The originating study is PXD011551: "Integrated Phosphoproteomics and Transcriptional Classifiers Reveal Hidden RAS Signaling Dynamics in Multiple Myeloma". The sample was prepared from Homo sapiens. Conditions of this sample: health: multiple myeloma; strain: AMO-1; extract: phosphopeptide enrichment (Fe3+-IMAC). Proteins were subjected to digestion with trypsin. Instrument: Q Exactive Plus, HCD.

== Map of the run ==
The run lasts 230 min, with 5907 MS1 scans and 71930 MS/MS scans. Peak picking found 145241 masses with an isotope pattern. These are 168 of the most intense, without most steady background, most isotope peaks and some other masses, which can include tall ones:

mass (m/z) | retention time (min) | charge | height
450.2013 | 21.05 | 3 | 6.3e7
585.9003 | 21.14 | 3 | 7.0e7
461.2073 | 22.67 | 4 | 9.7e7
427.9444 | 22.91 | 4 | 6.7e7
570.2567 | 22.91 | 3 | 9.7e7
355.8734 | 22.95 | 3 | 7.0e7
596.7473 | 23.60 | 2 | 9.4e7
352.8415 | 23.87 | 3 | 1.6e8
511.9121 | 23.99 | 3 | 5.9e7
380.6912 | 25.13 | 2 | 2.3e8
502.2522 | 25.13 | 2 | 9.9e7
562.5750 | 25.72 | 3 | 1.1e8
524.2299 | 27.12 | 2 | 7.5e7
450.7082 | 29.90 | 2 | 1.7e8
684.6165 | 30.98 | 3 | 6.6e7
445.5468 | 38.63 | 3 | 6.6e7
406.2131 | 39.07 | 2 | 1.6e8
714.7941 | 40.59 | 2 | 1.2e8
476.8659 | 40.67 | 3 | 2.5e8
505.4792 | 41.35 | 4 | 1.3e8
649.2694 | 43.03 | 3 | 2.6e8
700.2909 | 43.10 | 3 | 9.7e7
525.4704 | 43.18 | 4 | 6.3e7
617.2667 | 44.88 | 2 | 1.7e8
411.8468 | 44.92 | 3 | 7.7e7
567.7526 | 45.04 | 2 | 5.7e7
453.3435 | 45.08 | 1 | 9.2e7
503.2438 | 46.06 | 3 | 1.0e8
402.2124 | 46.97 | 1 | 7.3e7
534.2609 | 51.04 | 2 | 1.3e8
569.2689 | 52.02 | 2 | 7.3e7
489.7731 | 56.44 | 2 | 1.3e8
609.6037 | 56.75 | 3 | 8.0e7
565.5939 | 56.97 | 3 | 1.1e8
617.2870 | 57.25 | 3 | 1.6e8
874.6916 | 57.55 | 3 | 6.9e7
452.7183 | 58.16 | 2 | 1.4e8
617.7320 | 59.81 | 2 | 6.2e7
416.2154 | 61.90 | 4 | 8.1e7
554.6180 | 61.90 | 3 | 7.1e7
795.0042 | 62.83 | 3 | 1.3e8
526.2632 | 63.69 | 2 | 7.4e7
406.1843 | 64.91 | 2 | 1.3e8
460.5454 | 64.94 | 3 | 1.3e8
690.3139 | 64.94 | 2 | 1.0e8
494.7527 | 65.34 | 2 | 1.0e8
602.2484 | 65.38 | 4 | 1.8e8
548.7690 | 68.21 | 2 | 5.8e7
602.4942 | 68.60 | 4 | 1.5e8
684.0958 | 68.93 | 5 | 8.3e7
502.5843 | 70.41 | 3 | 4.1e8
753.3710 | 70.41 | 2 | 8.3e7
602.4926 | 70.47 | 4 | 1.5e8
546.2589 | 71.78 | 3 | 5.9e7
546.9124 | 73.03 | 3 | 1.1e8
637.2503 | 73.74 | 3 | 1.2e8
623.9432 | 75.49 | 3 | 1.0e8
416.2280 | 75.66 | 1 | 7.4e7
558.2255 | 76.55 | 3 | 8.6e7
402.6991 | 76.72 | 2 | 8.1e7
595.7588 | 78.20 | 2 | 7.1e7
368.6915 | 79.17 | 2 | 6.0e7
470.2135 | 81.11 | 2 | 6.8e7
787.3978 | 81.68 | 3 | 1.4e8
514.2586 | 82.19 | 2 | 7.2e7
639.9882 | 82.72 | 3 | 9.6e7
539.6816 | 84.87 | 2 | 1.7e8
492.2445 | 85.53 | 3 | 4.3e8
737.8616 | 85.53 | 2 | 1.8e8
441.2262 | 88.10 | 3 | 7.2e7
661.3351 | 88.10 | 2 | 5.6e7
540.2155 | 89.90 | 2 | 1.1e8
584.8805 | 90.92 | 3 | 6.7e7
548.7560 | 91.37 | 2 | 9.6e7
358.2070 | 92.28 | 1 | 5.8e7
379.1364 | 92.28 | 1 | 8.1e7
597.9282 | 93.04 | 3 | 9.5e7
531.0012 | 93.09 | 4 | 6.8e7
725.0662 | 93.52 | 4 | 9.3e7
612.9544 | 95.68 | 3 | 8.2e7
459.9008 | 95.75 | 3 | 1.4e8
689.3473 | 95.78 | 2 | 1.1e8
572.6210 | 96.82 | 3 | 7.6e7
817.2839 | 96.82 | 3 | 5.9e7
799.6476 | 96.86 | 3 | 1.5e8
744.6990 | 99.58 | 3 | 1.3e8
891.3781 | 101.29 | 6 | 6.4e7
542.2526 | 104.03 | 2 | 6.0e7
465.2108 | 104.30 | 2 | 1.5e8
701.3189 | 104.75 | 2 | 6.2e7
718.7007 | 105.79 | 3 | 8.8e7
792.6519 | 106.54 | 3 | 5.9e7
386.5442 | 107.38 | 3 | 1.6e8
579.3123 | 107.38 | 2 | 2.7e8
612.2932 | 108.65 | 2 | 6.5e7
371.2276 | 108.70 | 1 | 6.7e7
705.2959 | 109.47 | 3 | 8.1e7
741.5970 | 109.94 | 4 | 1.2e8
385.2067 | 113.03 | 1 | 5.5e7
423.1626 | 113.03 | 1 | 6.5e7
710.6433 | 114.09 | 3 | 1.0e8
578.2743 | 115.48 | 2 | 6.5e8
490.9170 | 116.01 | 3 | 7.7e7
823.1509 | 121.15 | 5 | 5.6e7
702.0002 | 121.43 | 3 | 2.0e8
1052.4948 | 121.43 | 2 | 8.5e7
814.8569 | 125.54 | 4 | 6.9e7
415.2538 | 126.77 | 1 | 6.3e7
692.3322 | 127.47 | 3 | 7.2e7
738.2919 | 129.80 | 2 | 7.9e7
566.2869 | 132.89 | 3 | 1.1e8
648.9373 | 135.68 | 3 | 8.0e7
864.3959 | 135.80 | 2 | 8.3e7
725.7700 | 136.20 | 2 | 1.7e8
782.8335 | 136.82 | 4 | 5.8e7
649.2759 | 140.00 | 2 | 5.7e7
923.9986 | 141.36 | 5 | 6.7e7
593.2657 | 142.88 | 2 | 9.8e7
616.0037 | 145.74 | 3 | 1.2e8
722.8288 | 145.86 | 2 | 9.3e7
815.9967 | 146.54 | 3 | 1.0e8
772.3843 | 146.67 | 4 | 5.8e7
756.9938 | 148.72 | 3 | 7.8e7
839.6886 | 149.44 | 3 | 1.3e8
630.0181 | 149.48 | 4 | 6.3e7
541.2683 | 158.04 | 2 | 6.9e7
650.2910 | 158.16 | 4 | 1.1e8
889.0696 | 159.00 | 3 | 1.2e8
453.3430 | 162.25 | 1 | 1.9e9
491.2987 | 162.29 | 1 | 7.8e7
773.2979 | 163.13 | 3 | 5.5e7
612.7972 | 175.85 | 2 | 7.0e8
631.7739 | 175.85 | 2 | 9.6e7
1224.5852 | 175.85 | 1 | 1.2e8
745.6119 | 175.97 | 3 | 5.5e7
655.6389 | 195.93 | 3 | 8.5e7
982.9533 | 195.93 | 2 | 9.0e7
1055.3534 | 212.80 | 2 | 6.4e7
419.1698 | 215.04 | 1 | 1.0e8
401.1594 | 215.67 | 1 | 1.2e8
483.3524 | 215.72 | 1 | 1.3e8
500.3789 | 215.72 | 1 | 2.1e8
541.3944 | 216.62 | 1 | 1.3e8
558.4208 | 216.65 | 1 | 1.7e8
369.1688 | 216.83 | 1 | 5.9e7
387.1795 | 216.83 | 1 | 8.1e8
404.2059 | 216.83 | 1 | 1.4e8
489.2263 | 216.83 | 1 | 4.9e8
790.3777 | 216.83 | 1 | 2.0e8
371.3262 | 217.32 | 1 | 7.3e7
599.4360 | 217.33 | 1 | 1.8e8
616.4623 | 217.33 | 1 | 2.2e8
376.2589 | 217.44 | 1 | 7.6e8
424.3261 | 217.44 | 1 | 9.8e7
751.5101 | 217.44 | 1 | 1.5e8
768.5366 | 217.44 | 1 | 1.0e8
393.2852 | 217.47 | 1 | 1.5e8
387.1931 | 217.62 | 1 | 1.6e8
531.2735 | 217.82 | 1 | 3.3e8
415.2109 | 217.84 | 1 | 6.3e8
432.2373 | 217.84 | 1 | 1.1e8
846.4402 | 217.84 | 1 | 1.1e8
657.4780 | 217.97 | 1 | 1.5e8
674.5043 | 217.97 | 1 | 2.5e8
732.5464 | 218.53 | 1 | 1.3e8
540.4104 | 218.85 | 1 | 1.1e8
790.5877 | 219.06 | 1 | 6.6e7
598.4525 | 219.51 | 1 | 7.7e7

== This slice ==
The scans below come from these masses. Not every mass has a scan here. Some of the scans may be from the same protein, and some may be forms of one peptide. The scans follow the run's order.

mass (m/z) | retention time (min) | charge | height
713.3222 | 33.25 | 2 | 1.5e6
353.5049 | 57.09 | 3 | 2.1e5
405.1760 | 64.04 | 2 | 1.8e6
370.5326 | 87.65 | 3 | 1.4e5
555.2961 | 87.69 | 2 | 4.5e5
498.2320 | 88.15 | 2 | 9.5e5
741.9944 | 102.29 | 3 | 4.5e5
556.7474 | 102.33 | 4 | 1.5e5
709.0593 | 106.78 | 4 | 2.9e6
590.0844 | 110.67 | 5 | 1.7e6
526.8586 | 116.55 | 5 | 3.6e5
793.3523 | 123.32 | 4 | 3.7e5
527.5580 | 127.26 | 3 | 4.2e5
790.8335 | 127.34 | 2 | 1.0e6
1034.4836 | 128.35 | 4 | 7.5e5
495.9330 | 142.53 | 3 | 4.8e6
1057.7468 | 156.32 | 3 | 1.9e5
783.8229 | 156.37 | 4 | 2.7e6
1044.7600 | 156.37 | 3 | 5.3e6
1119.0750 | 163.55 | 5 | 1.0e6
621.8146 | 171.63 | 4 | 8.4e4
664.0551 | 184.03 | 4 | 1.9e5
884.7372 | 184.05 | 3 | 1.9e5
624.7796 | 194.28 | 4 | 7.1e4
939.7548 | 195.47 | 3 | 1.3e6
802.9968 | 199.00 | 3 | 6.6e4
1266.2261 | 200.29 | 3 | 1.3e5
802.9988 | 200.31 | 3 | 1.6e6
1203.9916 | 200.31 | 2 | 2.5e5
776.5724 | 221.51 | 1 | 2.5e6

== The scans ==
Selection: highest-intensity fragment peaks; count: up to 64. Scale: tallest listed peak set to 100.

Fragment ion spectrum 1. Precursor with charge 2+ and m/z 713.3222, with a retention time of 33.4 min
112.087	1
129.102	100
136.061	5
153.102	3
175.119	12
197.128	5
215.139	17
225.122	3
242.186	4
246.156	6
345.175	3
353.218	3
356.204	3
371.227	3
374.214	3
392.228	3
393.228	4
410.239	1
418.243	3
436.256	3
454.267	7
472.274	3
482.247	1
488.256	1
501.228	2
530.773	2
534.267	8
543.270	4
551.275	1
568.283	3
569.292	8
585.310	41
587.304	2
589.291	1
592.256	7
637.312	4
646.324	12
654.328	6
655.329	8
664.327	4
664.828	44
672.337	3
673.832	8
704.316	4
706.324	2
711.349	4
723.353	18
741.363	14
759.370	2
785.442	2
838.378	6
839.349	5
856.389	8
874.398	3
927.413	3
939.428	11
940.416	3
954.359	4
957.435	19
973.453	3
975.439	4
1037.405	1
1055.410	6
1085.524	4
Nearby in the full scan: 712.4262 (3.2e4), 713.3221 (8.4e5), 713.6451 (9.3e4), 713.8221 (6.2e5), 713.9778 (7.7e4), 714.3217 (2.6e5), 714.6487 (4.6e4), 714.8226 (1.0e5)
Assigned peaks: 175.119 (y1+), 246.156 (y2+), 374.214 (y3+), 488.256 (y4+), 585.310 (y5+), 839.349 (y7+), 954.359 (y8+), 1055.410 (y9+), 592.256 (y10++), 371.227 (b3+), 472.274 (b4+), 587.304 (b5+), 356.204 (y3-H2O+), 568.283 (y5-NH3+), 654.328 (y6-H3PO4+), 741.363 (y7-H3PO4+), 856.389 (y8-H3PO4+), 957.435 (y9-H3PO4+), 1037.405 (y9-H2O+), 1085.524 (y10-H3PO4+), 543.270 (y10-H3PO4++), 225.122 (b2-H2O+), 353.218 (b3-H2O+), 454.267 (b4-H2O+), 569.292 (b5-H2O+), 215.139 (a2+), 664.327 (precursor-H3PO4++), 704.316 (precursor-H2O++), 242.186 (int. LK), 345.175 (int. KTD), 112.087 (immonium R-NH3)
Proposed peptide: ELKTDSS(+79.97)PNQAR (60%) / ELKTDS(+79.97)SPNQAR (35%)
From: Polypyrimidine tract-binding protein 1 (PTBP1, P26599)

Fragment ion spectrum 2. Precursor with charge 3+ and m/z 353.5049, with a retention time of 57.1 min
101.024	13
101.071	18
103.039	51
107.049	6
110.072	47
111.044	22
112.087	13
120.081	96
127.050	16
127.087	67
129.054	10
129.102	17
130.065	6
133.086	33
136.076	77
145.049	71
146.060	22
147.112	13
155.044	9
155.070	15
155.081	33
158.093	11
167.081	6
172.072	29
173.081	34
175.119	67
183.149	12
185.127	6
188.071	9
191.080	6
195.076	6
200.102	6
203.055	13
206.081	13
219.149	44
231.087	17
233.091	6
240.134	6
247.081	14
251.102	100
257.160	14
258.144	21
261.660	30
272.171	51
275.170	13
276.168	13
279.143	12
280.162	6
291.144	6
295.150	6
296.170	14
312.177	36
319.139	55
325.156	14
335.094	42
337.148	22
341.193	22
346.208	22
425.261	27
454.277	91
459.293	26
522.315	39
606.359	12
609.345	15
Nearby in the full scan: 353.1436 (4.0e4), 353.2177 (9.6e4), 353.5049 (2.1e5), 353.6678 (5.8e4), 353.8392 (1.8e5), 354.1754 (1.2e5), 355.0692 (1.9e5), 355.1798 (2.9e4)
Assigned peaks: 175.119 (y1+), 312.177 (y2+), 425.261 (y3+), 522.315 (y4+), 261.660 (y4++), 609.345 (y5+), 158.093 (y1-NH3+), 295.150 (y2-NH3+), 296.170 (y5-H2O++), 251.102 (a2+), 110.072 (immonium H), 112.087 (immonium R-NH3), 136.076 (immonium Y)
Proposed peptide: DYGNSPLHR (90%)
From: Polypyrimidine tract-binding protein 1 (PTBP1, P26599)

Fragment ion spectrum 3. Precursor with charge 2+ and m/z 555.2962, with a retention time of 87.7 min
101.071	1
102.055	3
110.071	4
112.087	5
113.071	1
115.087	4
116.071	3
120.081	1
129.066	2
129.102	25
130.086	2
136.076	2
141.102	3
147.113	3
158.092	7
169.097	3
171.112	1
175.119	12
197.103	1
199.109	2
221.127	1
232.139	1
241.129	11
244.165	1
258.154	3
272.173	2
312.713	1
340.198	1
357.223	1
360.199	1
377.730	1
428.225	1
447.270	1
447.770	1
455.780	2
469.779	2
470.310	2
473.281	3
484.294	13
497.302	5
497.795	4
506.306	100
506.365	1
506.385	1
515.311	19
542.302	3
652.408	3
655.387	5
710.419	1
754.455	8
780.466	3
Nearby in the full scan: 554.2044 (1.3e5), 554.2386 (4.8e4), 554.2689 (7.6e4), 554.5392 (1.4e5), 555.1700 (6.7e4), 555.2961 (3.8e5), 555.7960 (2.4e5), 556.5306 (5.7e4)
Assigned peaks: 175.119 (y1+), 232.139 (y2+), 360.199 (y3+), 473.281 (y4+), 258.154 (b2+), 357.223 (b3+), 470.310 (b4+), 158.092 (y1-NH3+), 542.302 (y5-H3PO4+), 655.387 (y6-H3PO4+), 754.455 (y7-H3PO4+), 377.730 (y7-H3PO4++), 455.780 (y8-H3PO4++), 241.129 (b2-NH3+), 340.198 (b3-NH3+), 652.408 (b6-H3PO4+), 780.466 (b7-H3PO4+), 506.306 (precursor-H3PO4++), 101.071 (immonium Q), 112.087 (immonium R-NH3)
Proposed peptide: TRVLS(+79.97)LQGR (99%)
From: Ubiquitin carboxyl-terminal hydrolase MINDY-1 (MINDY1, Q8N5J2)

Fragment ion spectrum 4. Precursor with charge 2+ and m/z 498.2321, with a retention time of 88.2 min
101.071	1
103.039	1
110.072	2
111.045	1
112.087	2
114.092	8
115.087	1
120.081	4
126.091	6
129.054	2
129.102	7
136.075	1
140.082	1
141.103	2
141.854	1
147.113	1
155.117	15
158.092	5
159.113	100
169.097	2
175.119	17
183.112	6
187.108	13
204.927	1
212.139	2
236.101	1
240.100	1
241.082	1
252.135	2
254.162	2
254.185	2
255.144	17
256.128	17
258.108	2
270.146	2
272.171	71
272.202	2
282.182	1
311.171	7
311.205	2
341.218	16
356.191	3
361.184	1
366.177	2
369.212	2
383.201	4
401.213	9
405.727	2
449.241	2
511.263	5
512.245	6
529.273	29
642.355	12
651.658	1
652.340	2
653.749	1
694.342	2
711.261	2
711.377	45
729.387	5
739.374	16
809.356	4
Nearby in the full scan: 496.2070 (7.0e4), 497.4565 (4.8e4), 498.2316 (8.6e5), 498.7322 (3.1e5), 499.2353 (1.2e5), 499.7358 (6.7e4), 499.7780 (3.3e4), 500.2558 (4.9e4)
Assigned peaks: 175.119 (y1+), 272.171 (y2+), 401.213 (y3+), 529.273 (y4+), 642.355 (y5+), 809.356 (y6+), 187.108 (b2+), 158.092 (y1-NH3+), 254.162 (y2-H2O+), 255.144 (y2-NH3+), 383.201 (y3-H2O+), 511.263 (y4-H2O+), 512.245 (y4-NH3+), 711.377 (y6-H3PO4+), 356.191 (y6-H3PO4++), 405.727 (y7-H3PO4++), 169.097 (b2-H2O+), 256.128 (b3-H3PO4+), 369.212 (b4-H3PO4+), 159.113 (a2+), 449.241 (precursor-H3PO4++), 240.100 (int. QE-H2O), 258.108 (int. QE), 101.071 (immonium Q), 112.087 (immonium R-NH3)
Proposed peptide: SVS(+79.97)LQEPR (99%)
From: Inactive rhomboid protein 2 (RHBDF2, Q6PJF5)

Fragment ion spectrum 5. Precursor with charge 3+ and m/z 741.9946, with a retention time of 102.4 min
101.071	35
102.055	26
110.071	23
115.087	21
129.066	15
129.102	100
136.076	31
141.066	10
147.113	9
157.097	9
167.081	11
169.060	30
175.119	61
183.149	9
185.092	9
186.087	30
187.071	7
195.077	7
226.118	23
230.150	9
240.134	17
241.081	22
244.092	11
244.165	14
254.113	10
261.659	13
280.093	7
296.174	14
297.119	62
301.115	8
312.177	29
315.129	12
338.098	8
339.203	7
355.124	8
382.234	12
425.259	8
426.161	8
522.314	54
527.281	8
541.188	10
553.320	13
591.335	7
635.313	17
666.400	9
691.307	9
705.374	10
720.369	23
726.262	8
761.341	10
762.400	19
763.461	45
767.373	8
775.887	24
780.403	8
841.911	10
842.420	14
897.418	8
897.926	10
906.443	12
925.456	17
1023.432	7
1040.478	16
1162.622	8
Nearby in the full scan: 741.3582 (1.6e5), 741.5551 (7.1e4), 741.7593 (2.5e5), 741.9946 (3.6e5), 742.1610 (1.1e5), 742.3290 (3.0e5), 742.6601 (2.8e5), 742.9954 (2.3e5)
Compared with scan 2, this peptide measures about 1165.47 Da heavier. Shared peaks include that scan's y1+, y2+, y3+, y4+ and y4++.
Assigned peaks: 175.119 (y1+), 312.177 (y2+), 425.259 (y3+), 522.314 (y4+), 261.659 (y4++), 1023.432 (y8+), 187.071 (b2+), 315.129 (b3+), 591.335 (y5-H3PO4+), 296.174 (y5-H3PO4++), 705.374 (y6-H3PO4+), 762.400 (y7-H3PO4+), 925.456 (y8-H3PO4+), 1040.478 (y9-H3PO4+), 635.313 (y11-H3PO4++), 720.369 (y13-H3PO4++), 841.911 (y15-H3PO4++), 906.443 (y16-H3PO4++), 169.060 (b2-H2O+), 297.119 (b3-H2O+), 426.161 (b4-H2O+), 541.188 (b5-H2O+), 726.262 (b7-H2O+), 102.055 (a1+), 186.087 (int. GQ), 230.150 (int. TK), 244.092 (int. DQ), 301.115 (int. DQG), 101.071 (immonium Q), 110.071 (immonium H), 136.076 (immonium Y), 842.420 (y15-H3PO4++ M+1)
Proposed peptide: EGQEDQGLTKDYGNS(+79.97)PLHR (99%)
From: Polypyrimidine tract-binding protein 1 (PTBP1, P26599)

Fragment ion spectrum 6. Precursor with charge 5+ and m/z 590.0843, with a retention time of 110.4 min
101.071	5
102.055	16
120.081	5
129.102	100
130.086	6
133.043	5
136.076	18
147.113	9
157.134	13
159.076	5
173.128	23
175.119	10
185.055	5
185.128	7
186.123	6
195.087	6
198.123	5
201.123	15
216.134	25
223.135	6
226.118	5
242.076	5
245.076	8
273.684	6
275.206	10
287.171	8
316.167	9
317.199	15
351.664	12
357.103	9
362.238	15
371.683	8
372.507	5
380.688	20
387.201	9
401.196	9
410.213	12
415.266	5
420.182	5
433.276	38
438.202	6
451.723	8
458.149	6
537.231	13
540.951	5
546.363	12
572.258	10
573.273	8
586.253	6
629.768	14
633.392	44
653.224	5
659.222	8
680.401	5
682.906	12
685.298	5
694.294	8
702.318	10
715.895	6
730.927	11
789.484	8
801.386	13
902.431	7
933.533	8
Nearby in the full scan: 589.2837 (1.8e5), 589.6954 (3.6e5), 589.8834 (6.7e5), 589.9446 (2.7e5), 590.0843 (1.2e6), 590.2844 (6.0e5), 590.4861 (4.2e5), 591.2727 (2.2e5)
Assigned peaks: nothing assigned
Proposed peptide: none found

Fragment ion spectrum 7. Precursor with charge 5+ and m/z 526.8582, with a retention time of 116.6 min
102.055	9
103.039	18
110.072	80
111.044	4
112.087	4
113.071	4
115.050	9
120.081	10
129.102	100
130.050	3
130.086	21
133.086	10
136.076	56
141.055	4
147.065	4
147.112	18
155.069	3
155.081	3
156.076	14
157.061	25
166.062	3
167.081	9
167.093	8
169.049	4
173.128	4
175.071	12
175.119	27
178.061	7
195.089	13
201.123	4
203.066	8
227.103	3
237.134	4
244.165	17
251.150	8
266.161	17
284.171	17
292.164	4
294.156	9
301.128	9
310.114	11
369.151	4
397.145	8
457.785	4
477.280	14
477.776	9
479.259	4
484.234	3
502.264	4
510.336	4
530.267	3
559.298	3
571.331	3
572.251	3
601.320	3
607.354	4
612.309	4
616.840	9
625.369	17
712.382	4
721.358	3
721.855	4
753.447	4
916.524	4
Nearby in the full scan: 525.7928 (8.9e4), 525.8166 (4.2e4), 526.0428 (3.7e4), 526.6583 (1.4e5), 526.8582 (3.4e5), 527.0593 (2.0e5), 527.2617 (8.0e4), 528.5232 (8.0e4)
Assigned peaks: 147.112 (y1+), 284.171 (y2+), 510.336 (y4+), 625.369 (y5+), 916.524 (y7+), 203.066 (b2+), 397.145 (b4+), 129.102 (y1-H2O+), 130.086 (y1-NH3+), 266.161 (y2-H2O+), 607.354 (y5-H2O+), 175.071 (a2+), 369.151 (a4+), 294.156 (int. GHV), 310.114 (int. DGH), 479.259 (int. DLLH), 110.072 (immonium H), 136.076 (immonium Y)
Proposed peptide: SDGHVYHTVHKDS(+79.97)GLYKDLLHK picked at isotope +1 (50%) / SDGHVYHT(+79.97)VHKDSGLYKDLLHK picked at isotope +1 (20%) / SDGHVY(+79.97)HTVHKDSGLYKDLLHK picked at isotope +1 (15%)
From: Sodium-dependent phosphate transporter 2 (SLC20A2, Q08357)

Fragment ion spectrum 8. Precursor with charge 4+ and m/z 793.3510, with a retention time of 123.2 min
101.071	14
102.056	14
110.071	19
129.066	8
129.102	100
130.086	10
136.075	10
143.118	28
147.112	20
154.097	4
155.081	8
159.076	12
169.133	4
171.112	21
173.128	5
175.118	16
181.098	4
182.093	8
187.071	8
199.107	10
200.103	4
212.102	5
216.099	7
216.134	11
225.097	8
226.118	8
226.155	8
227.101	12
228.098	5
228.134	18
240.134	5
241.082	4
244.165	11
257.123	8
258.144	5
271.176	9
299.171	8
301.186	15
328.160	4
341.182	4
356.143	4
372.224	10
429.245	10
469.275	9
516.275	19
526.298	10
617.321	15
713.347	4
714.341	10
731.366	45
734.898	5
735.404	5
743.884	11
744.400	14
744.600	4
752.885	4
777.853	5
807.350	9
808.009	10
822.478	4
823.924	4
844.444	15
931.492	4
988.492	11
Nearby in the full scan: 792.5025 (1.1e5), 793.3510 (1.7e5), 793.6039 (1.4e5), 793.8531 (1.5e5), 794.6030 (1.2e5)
Assigned peaks: 147.112 (y1+), 244.165 (y2+), 301.186 (y3+), 372.224 (y4+), 429.245 (y5+), 516.275 (y6+), 617.321 (y7+), 731.366 (y8+), 844.444 (y9+), 171.112 (b2+), 228.134 (b3+), 299.171 (b4+), 129.102 (y1-H2O+), 130.086 (y1-NH3+), 226.155 (y2-H2O+), 714.341 (y8-NH3+), 777.853 (b17-H3PO4++), 143.118 (a2+), 271.176 (a4+), 216.099 (int. SGA), 226.118 (int. AGP), 240.134 (int. GSL-H2O), 257.123 (int. GAQ), 258.144 (int. GSL), 328.160 (int. GAQA), 101.071 (immonium Q), 102.056 (immonium E)
Proposed peptide: AVGAQAS(+79.97)VGSRSEGEGEAASADDGSLNTSGAGPK (45%) / AVGAQASVGS(+79.97)RSEGEGEAASADDGSLNTSGAGPK (20%) / AVGAQASVGSRS(+79.97)EGEGEAASADDGSLNTSGAGPK (15%) / AVGAQASVGSRSEGEGEAAS(+79.97)ADDGSLNTSGAGPK (5%)
From: BRISC and BRCA1-A complex member 1 (BABAM1, Q9NWV8)

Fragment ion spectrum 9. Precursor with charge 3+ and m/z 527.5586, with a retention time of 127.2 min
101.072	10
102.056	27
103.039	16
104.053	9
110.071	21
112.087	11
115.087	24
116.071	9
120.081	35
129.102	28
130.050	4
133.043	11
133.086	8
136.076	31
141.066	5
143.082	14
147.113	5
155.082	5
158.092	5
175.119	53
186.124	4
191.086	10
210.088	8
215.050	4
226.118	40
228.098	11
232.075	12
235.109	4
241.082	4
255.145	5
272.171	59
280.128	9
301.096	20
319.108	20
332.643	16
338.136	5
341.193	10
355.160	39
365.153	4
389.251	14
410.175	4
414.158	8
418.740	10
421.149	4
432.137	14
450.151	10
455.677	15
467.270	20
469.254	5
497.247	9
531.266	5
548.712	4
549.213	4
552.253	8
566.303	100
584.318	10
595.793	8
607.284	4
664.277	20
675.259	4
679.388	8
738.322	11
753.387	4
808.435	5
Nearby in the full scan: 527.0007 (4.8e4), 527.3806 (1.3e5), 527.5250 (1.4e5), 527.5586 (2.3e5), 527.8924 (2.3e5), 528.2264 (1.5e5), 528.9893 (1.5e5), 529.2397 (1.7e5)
Assigned peaks: 175.119 (y1+), 272.171 (y2+), 664.277 (y5+), 332.643 (y5++), 232.075 (b2+), 319.108 (b3+), 450.151 (b4+), 675.259 (b6+), 158.092 (y1-NH3+), 255.145 (y2-NH3+), 341.193 (y3-H3PO4+), 469.254 (y4-H3PO4+), 549.213 (y4-H2O+), 566.303 (y5-H3PO4+), 679.388 (y6-H3PO4+), 808.435 (y7-H3PO4+), 301.096 (b3-H2O+), 432.137 (b4-H2O+), 226.118 (int. PQ), 355.160 (int. PQE), 101.072 (immonium Q), 102.056 (immonium E), 104.053 (immonium M), 112.087 (immonium R-NH3), 133.043 (immonium C(cam))
Proposed peptide: AC(+57.02)SMPQELPQS(+79.97)PR (99%)
From: Ubiquitin carboxyl-terminal hydrolase MINDY-1 (MINDY1, Q8N5J2)

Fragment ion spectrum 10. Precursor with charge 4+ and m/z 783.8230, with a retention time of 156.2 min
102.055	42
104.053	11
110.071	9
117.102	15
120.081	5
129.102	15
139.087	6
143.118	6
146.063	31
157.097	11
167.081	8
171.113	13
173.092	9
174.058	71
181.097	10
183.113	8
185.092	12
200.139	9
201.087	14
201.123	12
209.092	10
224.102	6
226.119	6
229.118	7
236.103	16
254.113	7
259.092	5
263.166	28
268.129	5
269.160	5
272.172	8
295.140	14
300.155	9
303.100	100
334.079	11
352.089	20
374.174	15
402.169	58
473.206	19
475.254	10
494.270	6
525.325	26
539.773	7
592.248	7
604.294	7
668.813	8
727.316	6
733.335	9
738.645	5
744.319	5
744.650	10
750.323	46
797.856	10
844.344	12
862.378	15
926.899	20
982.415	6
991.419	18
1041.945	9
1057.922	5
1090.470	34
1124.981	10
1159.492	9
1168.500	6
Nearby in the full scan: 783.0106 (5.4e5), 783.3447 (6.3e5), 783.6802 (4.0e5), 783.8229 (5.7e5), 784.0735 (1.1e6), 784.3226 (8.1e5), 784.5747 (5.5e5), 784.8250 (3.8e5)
Assigned peaks: 272.172 (y2+), 525.325 (y4+), 263.166 (y4++), 475.254 (y8++), 539.773 (y9++), 604.294 (y10++), 668.813 (y11++), 733.335 (y12++), 797.856 (y13++), 862.378 (y14++), 926.899 (y15++), 991.419 (y16++), 1041.945 (y17++), 1090.470 (y18++), 727.316 (y18+++), 844.344 (y21+++), 174.058 (b1+), 303.100 (b2+), 402.169 (b3+), 473.206 (b4+), 982.415 (y16-H2O++), 1124.981 (y19-H3PO4++), 1168.500 (y20-H3PO4++), 146.063 (a1+), 374.174 (a3+), 143.118 (int. VA-CO), 157.097 (int. PS-CO), 167.081 (int. PS-H2O), 171.113 (int. VA), 173.092 (int. AE-CO), 185.092 (int. PS), 201.087 (int. AE), 201.123 (int. EV-CO), 229.118 (int. EV), 259.092 (int. EE), 300.155 (int. EVA), 334.079 (int. PSS(+79.97)-H2O), 352.089 (int. PSS(+79.97)), 102.055 (immonium E), 104.053 (immonium M), 110.071 (immonium H)
Proposed peptide: (+42.01)-MEVAEPSS(+79.97)PTEEEEEEEEHSAEPRPR (95%)
From: BRISC and BRCA1-A complex member 1 (BABAM1, Q9NWV8)

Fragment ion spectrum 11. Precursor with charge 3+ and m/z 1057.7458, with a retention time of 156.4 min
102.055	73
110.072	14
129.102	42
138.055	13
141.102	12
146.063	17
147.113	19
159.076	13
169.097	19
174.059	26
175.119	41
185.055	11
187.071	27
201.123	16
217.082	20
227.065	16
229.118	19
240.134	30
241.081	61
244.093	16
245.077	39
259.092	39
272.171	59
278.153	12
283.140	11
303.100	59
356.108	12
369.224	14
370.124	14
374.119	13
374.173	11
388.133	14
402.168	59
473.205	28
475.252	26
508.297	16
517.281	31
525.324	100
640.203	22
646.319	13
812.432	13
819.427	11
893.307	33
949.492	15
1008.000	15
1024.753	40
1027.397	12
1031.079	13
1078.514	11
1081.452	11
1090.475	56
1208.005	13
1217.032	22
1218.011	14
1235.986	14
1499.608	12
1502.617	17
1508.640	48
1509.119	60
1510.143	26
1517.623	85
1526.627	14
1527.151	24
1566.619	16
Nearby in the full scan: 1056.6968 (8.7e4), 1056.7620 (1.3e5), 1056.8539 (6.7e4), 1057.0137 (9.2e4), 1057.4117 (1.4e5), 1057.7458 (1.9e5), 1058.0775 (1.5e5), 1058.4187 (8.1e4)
Assigned peaks: 175.119 (y1+), 272.171 (y2+), 525.324 (y4+), 812.432 (y7+), 949.492 (y8+), 475.252 (y8++), 1090.475 (y18++), 508.297 (y4-NH3+), 1081.452 (y18-H2O++), 893.307 (b8-H3PO4+), 1024.753 (precursor-H3PO4+++), 370.124 (int. EEE-H2O), 388.133 (int. EEE), 102.055 (immonium E), 110.072 (immonium H)
Proposed peptide: MEVAEPS(+79.97)S(+79.97)PTEEEEEEEEHSAEPRPR picked at isotope +1 (60%)
From: BRISC and BRCA1-A complex member 1 (BABAM1, Q9NWV8), if the peptide is right

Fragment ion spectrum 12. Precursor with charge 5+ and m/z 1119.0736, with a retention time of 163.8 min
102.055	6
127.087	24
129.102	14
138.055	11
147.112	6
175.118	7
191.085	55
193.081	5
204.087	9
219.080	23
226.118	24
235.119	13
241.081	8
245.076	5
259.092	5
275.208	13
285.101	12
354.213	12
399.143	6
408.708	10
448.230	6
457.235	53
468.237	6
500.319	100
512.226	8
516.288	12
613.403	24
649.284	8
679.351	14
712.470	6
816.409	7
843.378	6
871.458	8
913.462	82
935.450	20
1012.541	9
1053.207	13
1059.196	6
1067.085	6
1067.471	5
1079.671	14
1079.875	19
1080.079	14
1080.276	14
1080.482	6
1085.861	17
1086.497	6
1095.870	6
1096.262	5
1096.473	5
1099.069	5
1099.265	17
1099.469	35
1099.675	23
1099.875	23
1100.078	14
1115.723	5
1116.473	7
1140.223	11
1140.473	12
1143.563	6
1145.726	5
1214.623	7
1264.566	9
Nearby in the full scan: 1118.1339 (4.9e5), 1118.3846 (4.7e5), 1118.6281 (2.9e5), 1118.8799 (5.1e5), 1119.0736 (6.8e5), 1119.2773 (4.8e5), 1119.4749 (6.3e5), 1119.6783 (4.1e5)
Assigned peaks: nothing assigned
Proposed peptide: unassigned

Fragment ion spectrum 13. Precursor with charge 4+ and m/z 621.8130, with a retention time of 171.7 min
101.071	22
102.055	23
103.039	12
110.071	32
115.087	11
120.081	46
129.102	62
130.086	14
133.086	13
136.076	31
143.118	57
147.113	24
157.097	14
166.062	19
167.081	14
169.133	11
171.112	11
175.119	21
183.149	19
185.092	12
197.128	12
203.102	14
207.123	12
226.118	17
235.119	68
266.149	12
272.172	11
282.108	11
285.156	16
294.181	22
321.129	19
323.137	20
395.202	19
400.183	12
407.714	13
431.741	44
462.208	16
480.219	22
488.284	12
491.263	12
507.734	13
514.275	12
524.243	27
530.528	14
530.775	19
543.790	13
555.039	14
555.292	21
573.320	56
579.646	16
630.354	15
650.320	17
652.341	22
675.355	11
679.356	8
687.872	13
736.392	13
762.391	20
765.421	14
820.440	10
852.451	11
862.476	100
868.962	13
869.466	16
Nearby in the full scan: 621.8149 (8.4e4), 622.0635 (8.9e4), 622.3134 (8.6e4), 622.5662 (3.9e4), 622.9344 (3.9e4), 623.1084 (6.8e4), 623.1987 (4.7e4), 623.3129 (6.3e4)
Assigned peaks: 175.119 (y1+), 395.202 (y3+), 524.243 (y4+), 652.341 (y5+), 765.421 (y6+), 862.476 (y7+), 431.741 (y7++), 488.284 (y8++), 630.354 (y11++), 687.872 (y12++), 736.392 (y13++), 491.263 (y13+++), 171.112 (b2+), 650.320 (b7+), 679.356 (y12-NH3++), 820.440 (y15-H3PO4++), 868.962 (y16-H3PO4++), 143.118 (a2+), 285.156 (int. GVQ), 400.183 (int. DGVQ), 480.219 (int. PHSAS), 101.071 (immonium Q), 102.055 (immonium E), 110.071 (immonium H), 136.076 (immonium Y), 869.466 (y16-H3PO4++ M+1)
Proposed peptide: GIPHSASPVS(+79.97)PDGVQIPLKEYGR (98%)
From: Inactive rhomboid protein 2 (RHBDF2, Q6PJF5)

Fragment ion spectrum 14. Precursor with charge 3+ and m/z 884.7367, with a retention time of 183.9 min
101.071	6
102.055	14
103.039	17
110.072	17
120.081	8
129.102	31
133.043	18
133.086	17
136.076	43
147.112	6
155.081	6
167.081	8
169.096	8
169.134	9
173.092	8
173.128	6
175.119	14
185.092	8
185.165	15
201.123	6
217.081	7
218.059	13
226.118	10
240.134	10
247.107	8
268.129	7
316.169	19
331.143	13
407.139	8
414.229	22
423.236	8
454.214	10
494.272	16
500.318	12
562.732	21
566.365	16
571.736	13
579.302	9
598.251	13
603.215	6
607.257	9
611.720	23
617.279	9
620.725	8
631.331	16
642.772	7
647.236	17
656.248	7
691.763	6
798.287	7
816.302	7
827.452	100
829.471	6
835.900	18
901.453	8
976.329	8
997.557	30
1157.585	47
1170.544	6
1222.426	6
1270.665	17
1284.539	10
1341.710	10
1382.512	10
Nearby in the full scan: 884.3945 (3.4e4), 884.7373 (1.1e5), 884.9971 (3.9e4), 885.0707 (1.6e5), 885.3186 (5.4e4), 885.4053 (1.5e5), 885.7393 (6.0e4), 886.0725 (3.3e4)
Assigned peaks: 175.119 (y1+), 423.236 (y3+), 494.272 (y4+), 631.331 (y5+), 316.169 (y5++), 827.452 (y7+), 414.229 (y7++), 997.557 (y9+), 1157.585 (y10+), 579.302 (y10++), 1270.665 (y11+), 1341.710 (y12+), 816.302 (b6+), 976.329 (b7+), 620.725 (b9++), 656.248 (b10++), 1382.512 (b11+), 691.763 (b11++), 454.214 (b4-H3PO4+), 617.279 (b5-H3PO4+), 798.287 (b6-H2O+), 1222.426 (b9-H2O+), 571.736 (b9-H3PO4++), 611.720 (b9-H2O++), 607.257 (b10-H3PO4++), 647.236 (b10-H2O++), 1284.539 (b11-H3PO4+), 642.772 (b11-H3PO4++), 155.081 (int. TA-H2O), 173.092 (int. TA), 218.059 (int. C(+57.02)G), 331.143 (int. IC(+57.02)G), 110.072 (immonium H), 120.081 (immonium F), 133.043 (immonium C(cam)), 136.076 (immonium Y)
Proposed peptide: RNNS(+79.97)YTC(+57.02)YTAAIC(+57.02)GLPVHATFR (98%)
From: Sodium-dependent phosphate transporter 2 (SLC20A2, Q08357)

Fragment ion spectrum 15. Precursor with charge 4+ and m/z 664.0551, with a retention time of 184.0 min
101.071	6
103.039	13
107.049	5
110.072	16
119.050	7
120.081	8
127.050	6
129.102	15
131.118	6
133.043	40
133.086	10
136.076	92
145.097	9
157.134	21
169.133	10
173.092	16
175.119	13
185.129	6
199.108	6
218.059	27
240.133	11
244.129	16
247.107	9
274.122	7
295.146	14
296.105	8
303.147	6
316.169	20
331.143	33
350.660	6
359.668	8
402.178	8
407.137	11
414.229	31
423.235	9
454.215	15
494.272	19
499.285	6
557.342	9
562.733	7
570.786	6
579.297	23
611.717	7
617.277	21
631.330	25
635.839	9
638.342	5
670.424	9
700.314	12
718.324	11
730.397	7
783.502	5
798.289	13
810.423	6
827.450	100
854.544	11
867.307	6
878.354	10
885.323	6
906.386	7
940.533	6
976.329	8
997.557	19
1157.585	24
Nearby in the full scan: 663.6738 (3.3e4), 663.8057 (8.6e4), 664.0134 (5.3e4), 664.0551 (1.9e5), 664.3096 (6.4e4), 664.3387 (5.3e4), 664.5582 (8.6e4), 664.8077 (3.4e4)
Assigned peaks: 175.119 (y1+), 423.235 (y3+), 494.272 (y4+), 631.330 (y5+), 316.169 (y5++), 730.397 (y6+), 827.450 (y7+), 414.229 (y7++), 940.533 (y8+), 997.557 (y9+), 499.285 (y9++), 1157.585 (y10+), 579.297 (y10++), 635.839 (y11++), 976.329 (b7+), 810.423 (y7-NH3+), 570.786 (y10-NH3++), 454.215 (b4-H3PO4+), 617.277 (b5-H3PO4+), 718.324 (b6-H3PO4+), 798.289 (b6-H2O+), 359.668 (b6-H3PO4++), 878.354 (b7-H3PO4+), 611.717 (b9-H2O++), 145.097 (int. TA-CO), 157.134 (int. AI-CO), 173.092 (int. TA), 185.129 (int. AI), 218.059 (int. C(+57.02)G), 244.129 (int. TAA), 274.122 (int. IC(+57.02)), 331.143 (int. IC(+57.02)G), 402.178 (int. AIC(+57.02)G), 110.072 (immonium H), 120.081 (immonium F), 133.043 (immonium C(cam)), 136.076 (immonium Y)
Proposed peptide: RNNS(+79.97)YTC(+57.02)YTAAIC(+57.02)GLPVHATFR picked at isotope +1 (99%)
From: Sodium-dependent phosphate transporter 2 (SLC20A2, Q08357)

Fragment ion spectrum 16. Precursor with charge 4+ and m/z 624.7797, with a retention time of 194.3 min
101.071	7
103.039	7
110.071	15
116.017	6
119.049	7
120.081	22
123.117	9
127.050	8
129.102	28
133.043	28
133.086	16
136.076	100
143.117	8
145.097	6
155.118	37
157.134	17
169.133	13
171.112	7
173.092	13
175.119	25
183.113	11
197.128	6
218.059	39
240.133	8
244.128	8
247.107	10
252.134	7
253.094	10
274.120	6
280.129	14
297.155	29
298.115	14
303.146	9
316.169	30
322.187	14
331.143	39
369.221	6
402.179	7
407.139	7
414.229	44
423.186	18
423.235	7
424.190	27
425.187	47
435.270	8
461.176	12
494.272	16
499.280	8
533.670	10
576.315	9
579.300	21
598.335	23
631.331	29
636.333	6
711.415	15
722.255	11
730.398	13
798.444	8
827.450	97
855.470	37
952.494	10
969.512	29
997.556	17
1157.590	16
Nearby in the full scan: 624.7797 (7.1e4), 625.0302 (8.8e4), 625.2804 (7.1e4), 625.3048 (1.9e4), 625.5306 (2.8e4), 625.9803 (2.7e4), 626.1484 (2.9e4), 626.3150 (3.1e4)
Compared with scan 14, the neutral mass is about 156.10 Da lighter. Shared peaks include that scan's y4+, y5+, y5++, y7+, y7++, y9+, y10+ and y10++.
Assigned peaks: 175.119 (y1+), 322.187 (y2+), 423.235 (y3+), 494.272 (y4+), 631.331 (y5+), 316.169 (y5++), 730.398 (y6+), 827.450 (y7+), 414.229 (y7++), 997.556 (y9+), 499.280 (y9++), 1157.590 (y10+), 579.300 (y10++), 298.115 (b3-H3PO4+), 461.176 (b4-H3PO4+), 722.255 (b6-H3PO4+), 143.117 (int. GL-CO), 145.097 (int. TA-CO), 169.133 (int. PV-CO), 171.112 (int. GL), 173.092 (int. TA), 197.128 (int. PV), 218.059 (int. C(+57.02)G), 244.128 (int. TAA), 274.120 (int. IC(+57.02)), 331.143 (int. IC(+57.02)G), 402.179 (int. AIC(+57.02)G), 110.071 (immonium H), 120.081 (immonium F), 133.043 (immonium C(cam)), 136.076 (immonium Y)
Proposed peptide: NNS(+79.97)YTC(+57.02)YTAAIC(+57.02)GLPVHATFR (80%) / NNSYTC(+57.02)Y(+79.97)TAAIC(+57.02)GLPVHATFR (10%) / NNSYTC(+57.02)YT(+79.97)AAIC(+57.02)GLPVHATFR (5%)
From: Sodium-dependent phosphate transporter 2 (SLC20A2, Q08357)

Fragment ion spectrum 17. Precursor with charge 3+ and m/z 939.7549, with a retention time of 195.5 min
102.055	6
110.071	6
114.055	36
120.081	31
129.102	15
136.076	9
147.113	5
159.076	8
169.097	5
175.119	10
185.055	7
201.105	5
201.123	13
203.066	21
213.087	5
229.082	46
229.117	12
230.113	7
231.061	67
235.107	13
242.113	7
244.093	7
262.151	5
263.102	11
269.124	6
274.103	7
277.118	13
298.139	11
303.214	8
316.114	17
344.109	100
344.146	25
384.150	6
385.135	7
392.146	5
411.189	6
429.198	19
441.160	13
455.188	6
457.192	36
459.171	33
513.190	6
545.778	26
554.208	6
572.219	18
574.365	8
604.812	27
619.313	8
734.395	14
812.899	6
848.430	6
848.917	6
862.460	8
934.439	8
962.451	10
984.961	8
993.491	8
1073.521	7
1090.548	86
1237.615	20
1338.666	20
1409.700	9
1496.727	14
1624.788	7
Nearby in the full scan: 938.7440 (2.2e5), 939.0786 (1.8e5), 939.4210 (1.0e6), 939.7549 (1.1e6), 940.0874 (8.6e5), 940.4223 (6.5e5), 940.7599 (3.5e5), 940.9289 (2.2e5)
Assigned peaks: nothing assigned
Proposed peptide: not identified

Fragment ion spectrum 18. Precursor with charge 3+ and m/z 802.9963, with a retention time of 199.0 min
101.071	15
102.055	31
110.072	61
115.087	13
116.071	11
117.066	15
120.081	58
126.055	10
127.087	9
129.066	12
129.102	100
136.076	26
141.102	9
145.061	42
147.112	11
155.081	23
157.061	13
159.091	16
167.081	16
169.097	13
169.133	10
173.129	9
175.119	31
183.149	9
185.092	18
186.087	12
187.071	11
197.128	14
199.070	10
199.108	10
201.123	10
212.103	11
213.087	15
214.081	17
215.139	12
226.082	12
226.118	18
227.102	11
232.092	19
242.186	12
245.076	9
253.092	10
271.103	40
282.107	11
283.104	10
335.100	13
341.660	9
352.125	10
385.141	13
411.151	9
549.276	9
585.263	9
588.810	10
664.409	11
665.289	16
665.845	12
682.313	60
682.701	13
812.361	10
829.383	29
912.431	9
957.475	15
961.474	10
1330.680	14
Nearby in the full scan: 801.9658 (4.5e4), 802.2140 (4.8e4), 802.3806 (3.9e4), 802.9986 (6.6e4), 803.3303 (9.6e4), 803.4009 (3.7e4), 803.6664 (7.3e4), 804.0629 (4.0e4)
Assigned peaks: 271.103 (y2+), 385.141 (y3+), 585.263 (y5+), 682.313 (y6+), 341.660 (y6++), 829.383 (y7+), 957.475 (y8+), 145.061 (b2+), 232.092 (b3+), 253.092 (y2-H2O+), 665.289 (y6-NH3+), 812.361 (y7-NH3+), 214.081 (b3-H2O+), 117.066 (a2+), 549.276 (int. PSINH), 102.055 (immonium E), 110.072 (immonium H), 120.081 (immonium F)
Proposed peptide: SGSSS(+79.97)PDSEIT(+79.97)ELKFPSINHD (45%) / SGSSS(+79.97)PDS(+79.97)EITELKFPSINHD (25%) / SGSS(+79.97)SPDSEIT(+79.97)ELKFPSINHD (5%)
From: CTP synthase 1 (CTPS1, P17812), if the peptide is right

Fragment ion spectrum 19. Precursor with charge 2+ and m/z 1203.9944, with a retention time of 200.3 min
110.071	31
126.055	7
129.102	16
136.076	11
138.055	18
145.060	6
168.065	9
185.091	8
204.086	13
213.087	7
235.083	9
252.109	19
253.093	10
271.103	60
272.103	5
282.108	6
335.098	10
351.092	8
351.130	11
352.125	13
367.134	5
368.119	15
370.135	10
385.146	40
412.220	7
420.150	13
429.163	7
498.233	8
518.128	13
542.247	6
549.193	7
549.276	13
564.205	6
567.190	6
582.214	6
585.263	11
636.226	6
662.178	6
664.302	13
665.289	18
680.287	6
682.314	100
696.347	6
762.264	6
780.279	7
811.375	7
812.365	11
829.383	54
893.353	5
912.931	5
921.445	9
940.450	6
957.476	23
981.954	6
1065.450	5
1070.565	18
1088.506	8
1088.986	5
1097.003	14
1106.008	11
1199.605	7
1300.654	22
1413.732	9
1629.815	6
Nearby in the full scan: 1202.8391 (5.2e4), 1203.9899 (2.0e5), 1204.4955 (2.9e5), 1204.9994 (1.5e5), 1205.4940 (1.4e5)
Assigned peaks: 271.103 (y2+), 385.146 (y3+), 498.233 (y4+), 585.263 (y5+), 682.314 (y6+), 829.383 (y7+), 957.476 (y8+), 1070.565 (y9+), 1199.605 (y10+), 1300.654 (y11+), 1413.732 (y12+), 1629.815 (y14+), 921.445 (y16++), 145.060 (b2+), 253.093 (y2-H2O+), 367.134 (y3-H2O+), 368.119 (y3-NH3+), 664.302 (y6-H2O+), 665.289 (y6-NH3+), 811.375 (y7-H2O+), 812.365 (y7-NH3+), 940.450 (y8-NH3+), 912.931 (y16-NH3++), 185.091 (int. PS), 213.087 (int. PD), 252.109 (int. NH), 412.220 (int. PSIN), 429.163 (int. PDSE), 542.247 (int. PDSEI), 549.276 (int. PSINH), 110.071 (immonium H)
Proposed peptide: SGSS(+79.97)S(+79.97)PDSEITELKFPSINHD (50%) / SGS(+79.97)SS(+79.97)PDSEITELKFPSINHD (25%) / SGS(+79.97)S(+79.97)SPDSEITELKFPSINHD (15%)
From: CTP synthase 1 (CTPS1, P17812)

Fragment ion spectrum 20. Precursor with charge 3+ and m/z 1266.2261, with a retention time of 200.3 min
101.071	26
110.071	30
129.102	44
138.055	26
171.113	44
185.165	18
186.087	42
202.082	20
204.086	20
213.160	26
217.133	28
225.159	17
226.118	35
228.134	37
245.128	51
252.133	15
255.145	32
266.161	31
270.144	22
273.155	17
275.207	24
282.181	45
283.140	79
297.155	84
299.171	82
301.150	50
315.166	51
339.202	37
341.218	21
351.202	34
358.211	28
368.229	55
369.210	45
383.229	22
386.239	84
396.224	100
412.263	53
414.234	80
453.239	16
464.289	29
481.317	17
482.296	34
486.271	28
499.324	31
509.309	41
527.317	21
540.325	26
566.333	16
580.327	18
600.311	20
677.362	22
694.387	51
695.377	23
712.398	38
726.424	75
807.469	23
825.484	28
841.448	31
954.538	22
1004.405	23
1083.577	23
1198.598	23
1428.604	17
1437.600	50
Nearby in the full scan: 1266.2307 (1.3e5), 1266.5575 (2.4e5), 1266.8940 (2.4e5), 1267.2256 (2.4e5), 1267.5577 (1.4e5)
Assigned peaks: 275.207 (y2+), 412.263 (y3+), 540.325 (y4+), 726.424 (y6+), 841.448 (y7+), 954.538 (y8+), 1083.577 (y9+), 1198.598 (y10+), 171.113 (b2+), 228.134 (b3+), 315.166 (b4+), 414.234 (b5+), 527.317 (b6+), 712.398 (b8+), 825.484 (b9+), 129.102 (y1-H2O+), 1437.600 (y24-H3PO4++), 297.155 (b4-H2O+), 396.224 (b5-H2O+), 509.309 (b6-H2O+), 566.333 (b7-H2O+), 694.387 (b8-H2O+), 695.377 (b8-NH3+), 807.469 (b9-H2O+), 386.239 (a5+), 499.324 (a6+), 185.165 (int. VL-CO), 186.087 (int. GQ), 202.082 (int. GGS), 213.160 (int. VL), 217.133 (int. PF-CO), 245.128 (int. PF), 266.161 (int. HK), 299.171 (int. LGQ), 301.150 (int. GGSV), 339.202 (int. QIP), 358.211 (int. IPF), 486.271 (int. QIPF), 600.311 (int. PFLQN), 101.071 (immonium Q), 110.071 (immonium H)
Proposed peptide: LGGSVLGQIPFLQNC(+57.02)EDEDS(+79.97)DEDDELDSVQHKK (90%)
From: Striatin-4 (STRN4, Q9NRL3)

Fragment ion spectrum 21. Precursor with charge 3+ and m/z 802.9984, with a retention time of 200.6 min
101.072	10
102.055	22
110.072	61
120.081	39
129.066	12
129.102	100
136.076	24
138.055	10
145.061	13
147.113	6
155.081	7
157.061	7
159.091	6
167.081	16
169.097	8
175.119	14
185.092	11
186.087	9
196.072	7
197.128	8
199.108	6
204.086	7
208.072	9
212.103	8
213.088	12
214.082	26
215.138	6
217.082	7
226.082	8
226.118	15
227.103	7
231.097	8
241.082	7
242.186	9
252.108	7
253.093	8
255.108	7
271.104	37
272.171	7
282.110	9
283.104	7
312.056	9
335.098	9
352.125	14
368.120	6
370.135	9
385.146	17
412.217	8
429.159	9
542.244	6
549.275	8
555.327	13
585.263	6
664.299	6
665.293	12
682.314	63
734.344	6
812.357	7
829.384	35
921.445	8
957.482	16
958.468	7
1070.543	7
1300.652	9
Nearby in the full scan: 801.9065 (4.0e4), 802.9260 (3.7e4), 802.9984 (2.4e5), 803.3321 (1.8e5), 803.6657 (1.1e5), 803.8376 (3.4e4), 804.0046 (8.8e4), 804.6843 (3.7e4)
Assigned peaks: 271.104 (y2+), 385.146 (y3+), 585.263 (y5+), 682.314 (y6+), 829.384 (y7+), 957.482 (y8+), 1300.652 (y11+), 921.445 (y16++), 145.061 (b2+), 312.056 (b3+), 253.093 (y2-H2O+), 368.120 (y3-NH3+), 664.299 (y6-H2O+), 665.293 (y6-NH3+), 812.357 (y7-NH3+), 214.082 (b3-H3PO4+), 167.081 (int. PS-H2O), 185.092 (int. PS), 197.128 (int. IT-H2O), 213.088 (int. PD), 215.138 (int. IT), 217.082 (int. SE), 231.097 (int. TE), 242.186 (int. LK), 252.108 (int. NH), 412.217 (int. PSIN), 429.159 (int. PDSE), 542.244 (int. PDSEI), 549.275 (int. PSINH), 102.055 (immonium E), 110.072 (immonium H), 120.081 (immonium F)
Proposed peptide: SGS(+79.97)SS(+79.97)PDSEITELKFPSINHD (65%) / SGS(+79.97)S(+79.97)SPDSEITELKFPSINHD (10%) / SGSS(+79.97)S(+79.97)PDSEITELKFPSINHD (10%) / S(+79.97)GSSS(+79.97)PDSEITELKFPSINHD (5%)
From: CTP synthase 1 (CTPS1, P17812)

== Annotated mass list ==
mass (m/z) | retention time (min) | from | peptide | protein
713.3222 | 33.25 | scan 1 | ELKTDSS(+79.97)PNQAR (site uncertain) | PTBP1
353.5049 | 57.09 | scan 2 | DYGNSPLHR | PTBP1
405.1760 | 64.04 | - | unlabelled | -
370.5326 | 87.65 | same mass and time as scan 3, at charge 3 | TRVLS(+79.97)LQGR | MINDY1
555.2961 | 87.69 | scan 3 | TRVLS(+79.97)LQGR | MINDY1
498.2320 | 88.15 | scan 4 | SVS(+79.97)LQEPR | RHBDF2
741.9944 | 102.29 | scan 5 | EGQEDQGLTKDYGNS(+79.97)PLHR | PTBP1
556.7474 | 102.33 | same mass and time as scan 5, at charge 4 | EGQEDQGLTKDYGNS(+79.97)PLHR | PTBP1
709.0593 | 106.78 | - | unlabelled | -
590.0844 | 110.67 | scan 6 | unlabelled | -
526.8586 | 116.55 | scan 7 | SDGHVYHTVHKDS(+79.97)GLYKDLLHK picked at isotope +1 (site uncertain) | SLC20A2
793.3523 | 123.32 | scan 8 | AVGAQAS(+79.97)VGSRSEGEGEAASADDGSLNTSGAGPK (site uncertain) | BABAM1
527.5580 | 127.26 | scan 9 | AC(+57.02)SMPQELPQS(+79.97)PR | MINDY1
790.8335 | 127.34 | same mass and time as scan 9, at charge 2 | AC(+57.02)SMPQELPQS(+79.97)PR | MINDY1
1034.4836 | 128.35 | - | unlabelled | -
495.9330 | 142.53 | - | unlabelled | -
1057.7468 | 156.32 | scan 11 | MEVAEPS(+79.97)S(+79.97)PTEEEEEEEEHSAEPRPR picked at isotope +1 (uncertain) | BABAM1, if the peptide is right
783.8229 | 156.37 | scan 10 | (+42.01)-MEVAEPSS(+79.97)PTEEEEEEEEHSAEPRPR | BABAM1
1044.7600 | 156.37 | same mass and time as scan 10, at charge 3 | (+42.01)-MEVAEPSS(+79.97)PTEEEEEEEEHSAEPRPR | BABAM1
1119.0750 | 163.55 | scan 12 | unlabelled | -
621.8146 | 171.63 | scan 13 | GIPHSASPVS(+79.97)PDGVQIPLKEYGR | RHBDF2
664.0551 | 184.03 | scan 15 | RNNS(+79.97)YTC(+57.02)YTAAIC(+57.02)GLPVHATFR picked at isotope +1 | SLC20A2
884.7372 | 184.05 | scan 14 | RNNS(+79.97)YTC(+57.02)YTAAIC(+57.02)GLPVHATFR | SLC20A2
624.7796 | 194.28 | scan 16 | NNS(+79.97)YTC(+57.02)YTAAIC(+57.02)GLPVHATFR (site uncertain) | SLC20A2
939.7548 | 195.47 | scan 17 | unlabelled | -
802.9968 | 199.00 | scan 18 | SGSSS(+79.97)PDSEIT(+79.97)ELKFPSINHD (only a guess) | CTPS1, if the peptide is right
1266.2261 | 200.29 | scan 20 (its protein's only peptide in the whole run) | LGGSVLGQIPFLQNC(+57.02)EDEDS(+79.97)DEDDELDSVQHKK | STRN4 (rests on one peptide)
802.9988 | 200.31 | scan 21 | SGS(+79.97)SS(+79.97)PDSEITELKFPSINHD (site uncertain) | CTPS1
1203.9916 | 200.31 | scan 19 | SGSS(+79.97)S(+79.97)PDSEITELKFPSINHD (site uncertain) | CTPS1
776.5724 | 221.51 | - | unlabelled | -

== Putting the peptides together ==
- Scans 1, 2 and 5: 3 peptides of Polypyrimidine tract-binding protein 1 (PTBP1, P26599). These scans cover residues 135-146 and 445-463 of its 557 residues.
- Scans 3 and 9: 2 peptides of Ubiquitin carboxyl-terminal hydrolase MINDY-1 (MINDY1, Q8N5J2). These scans cover residues 93-105 and 437-445 of its 469 residues.
- Scans 4 and 13: 2 peptides of Inactive rhomboid protein 2 (RHBDF2, Q6PJF5). These scans cover residues 88-95 and 319-341 of its 856 residues.
- Scans 7, 14, 15 and 16: 3 peptides of Sodium-dependent phosphate transporter 2 (SLC20A2, Q08357). These scans cover residues 339-360 and 382-403 of its 652 residues.
- Scans 8 and 10: 2 peptides of BRISC and BRCA1-A complex member 1 (BABAM1, Q9NWV8). These scans cover residues 1-26 and 38-71 of its 329 residues. Scan 11 may belong here too.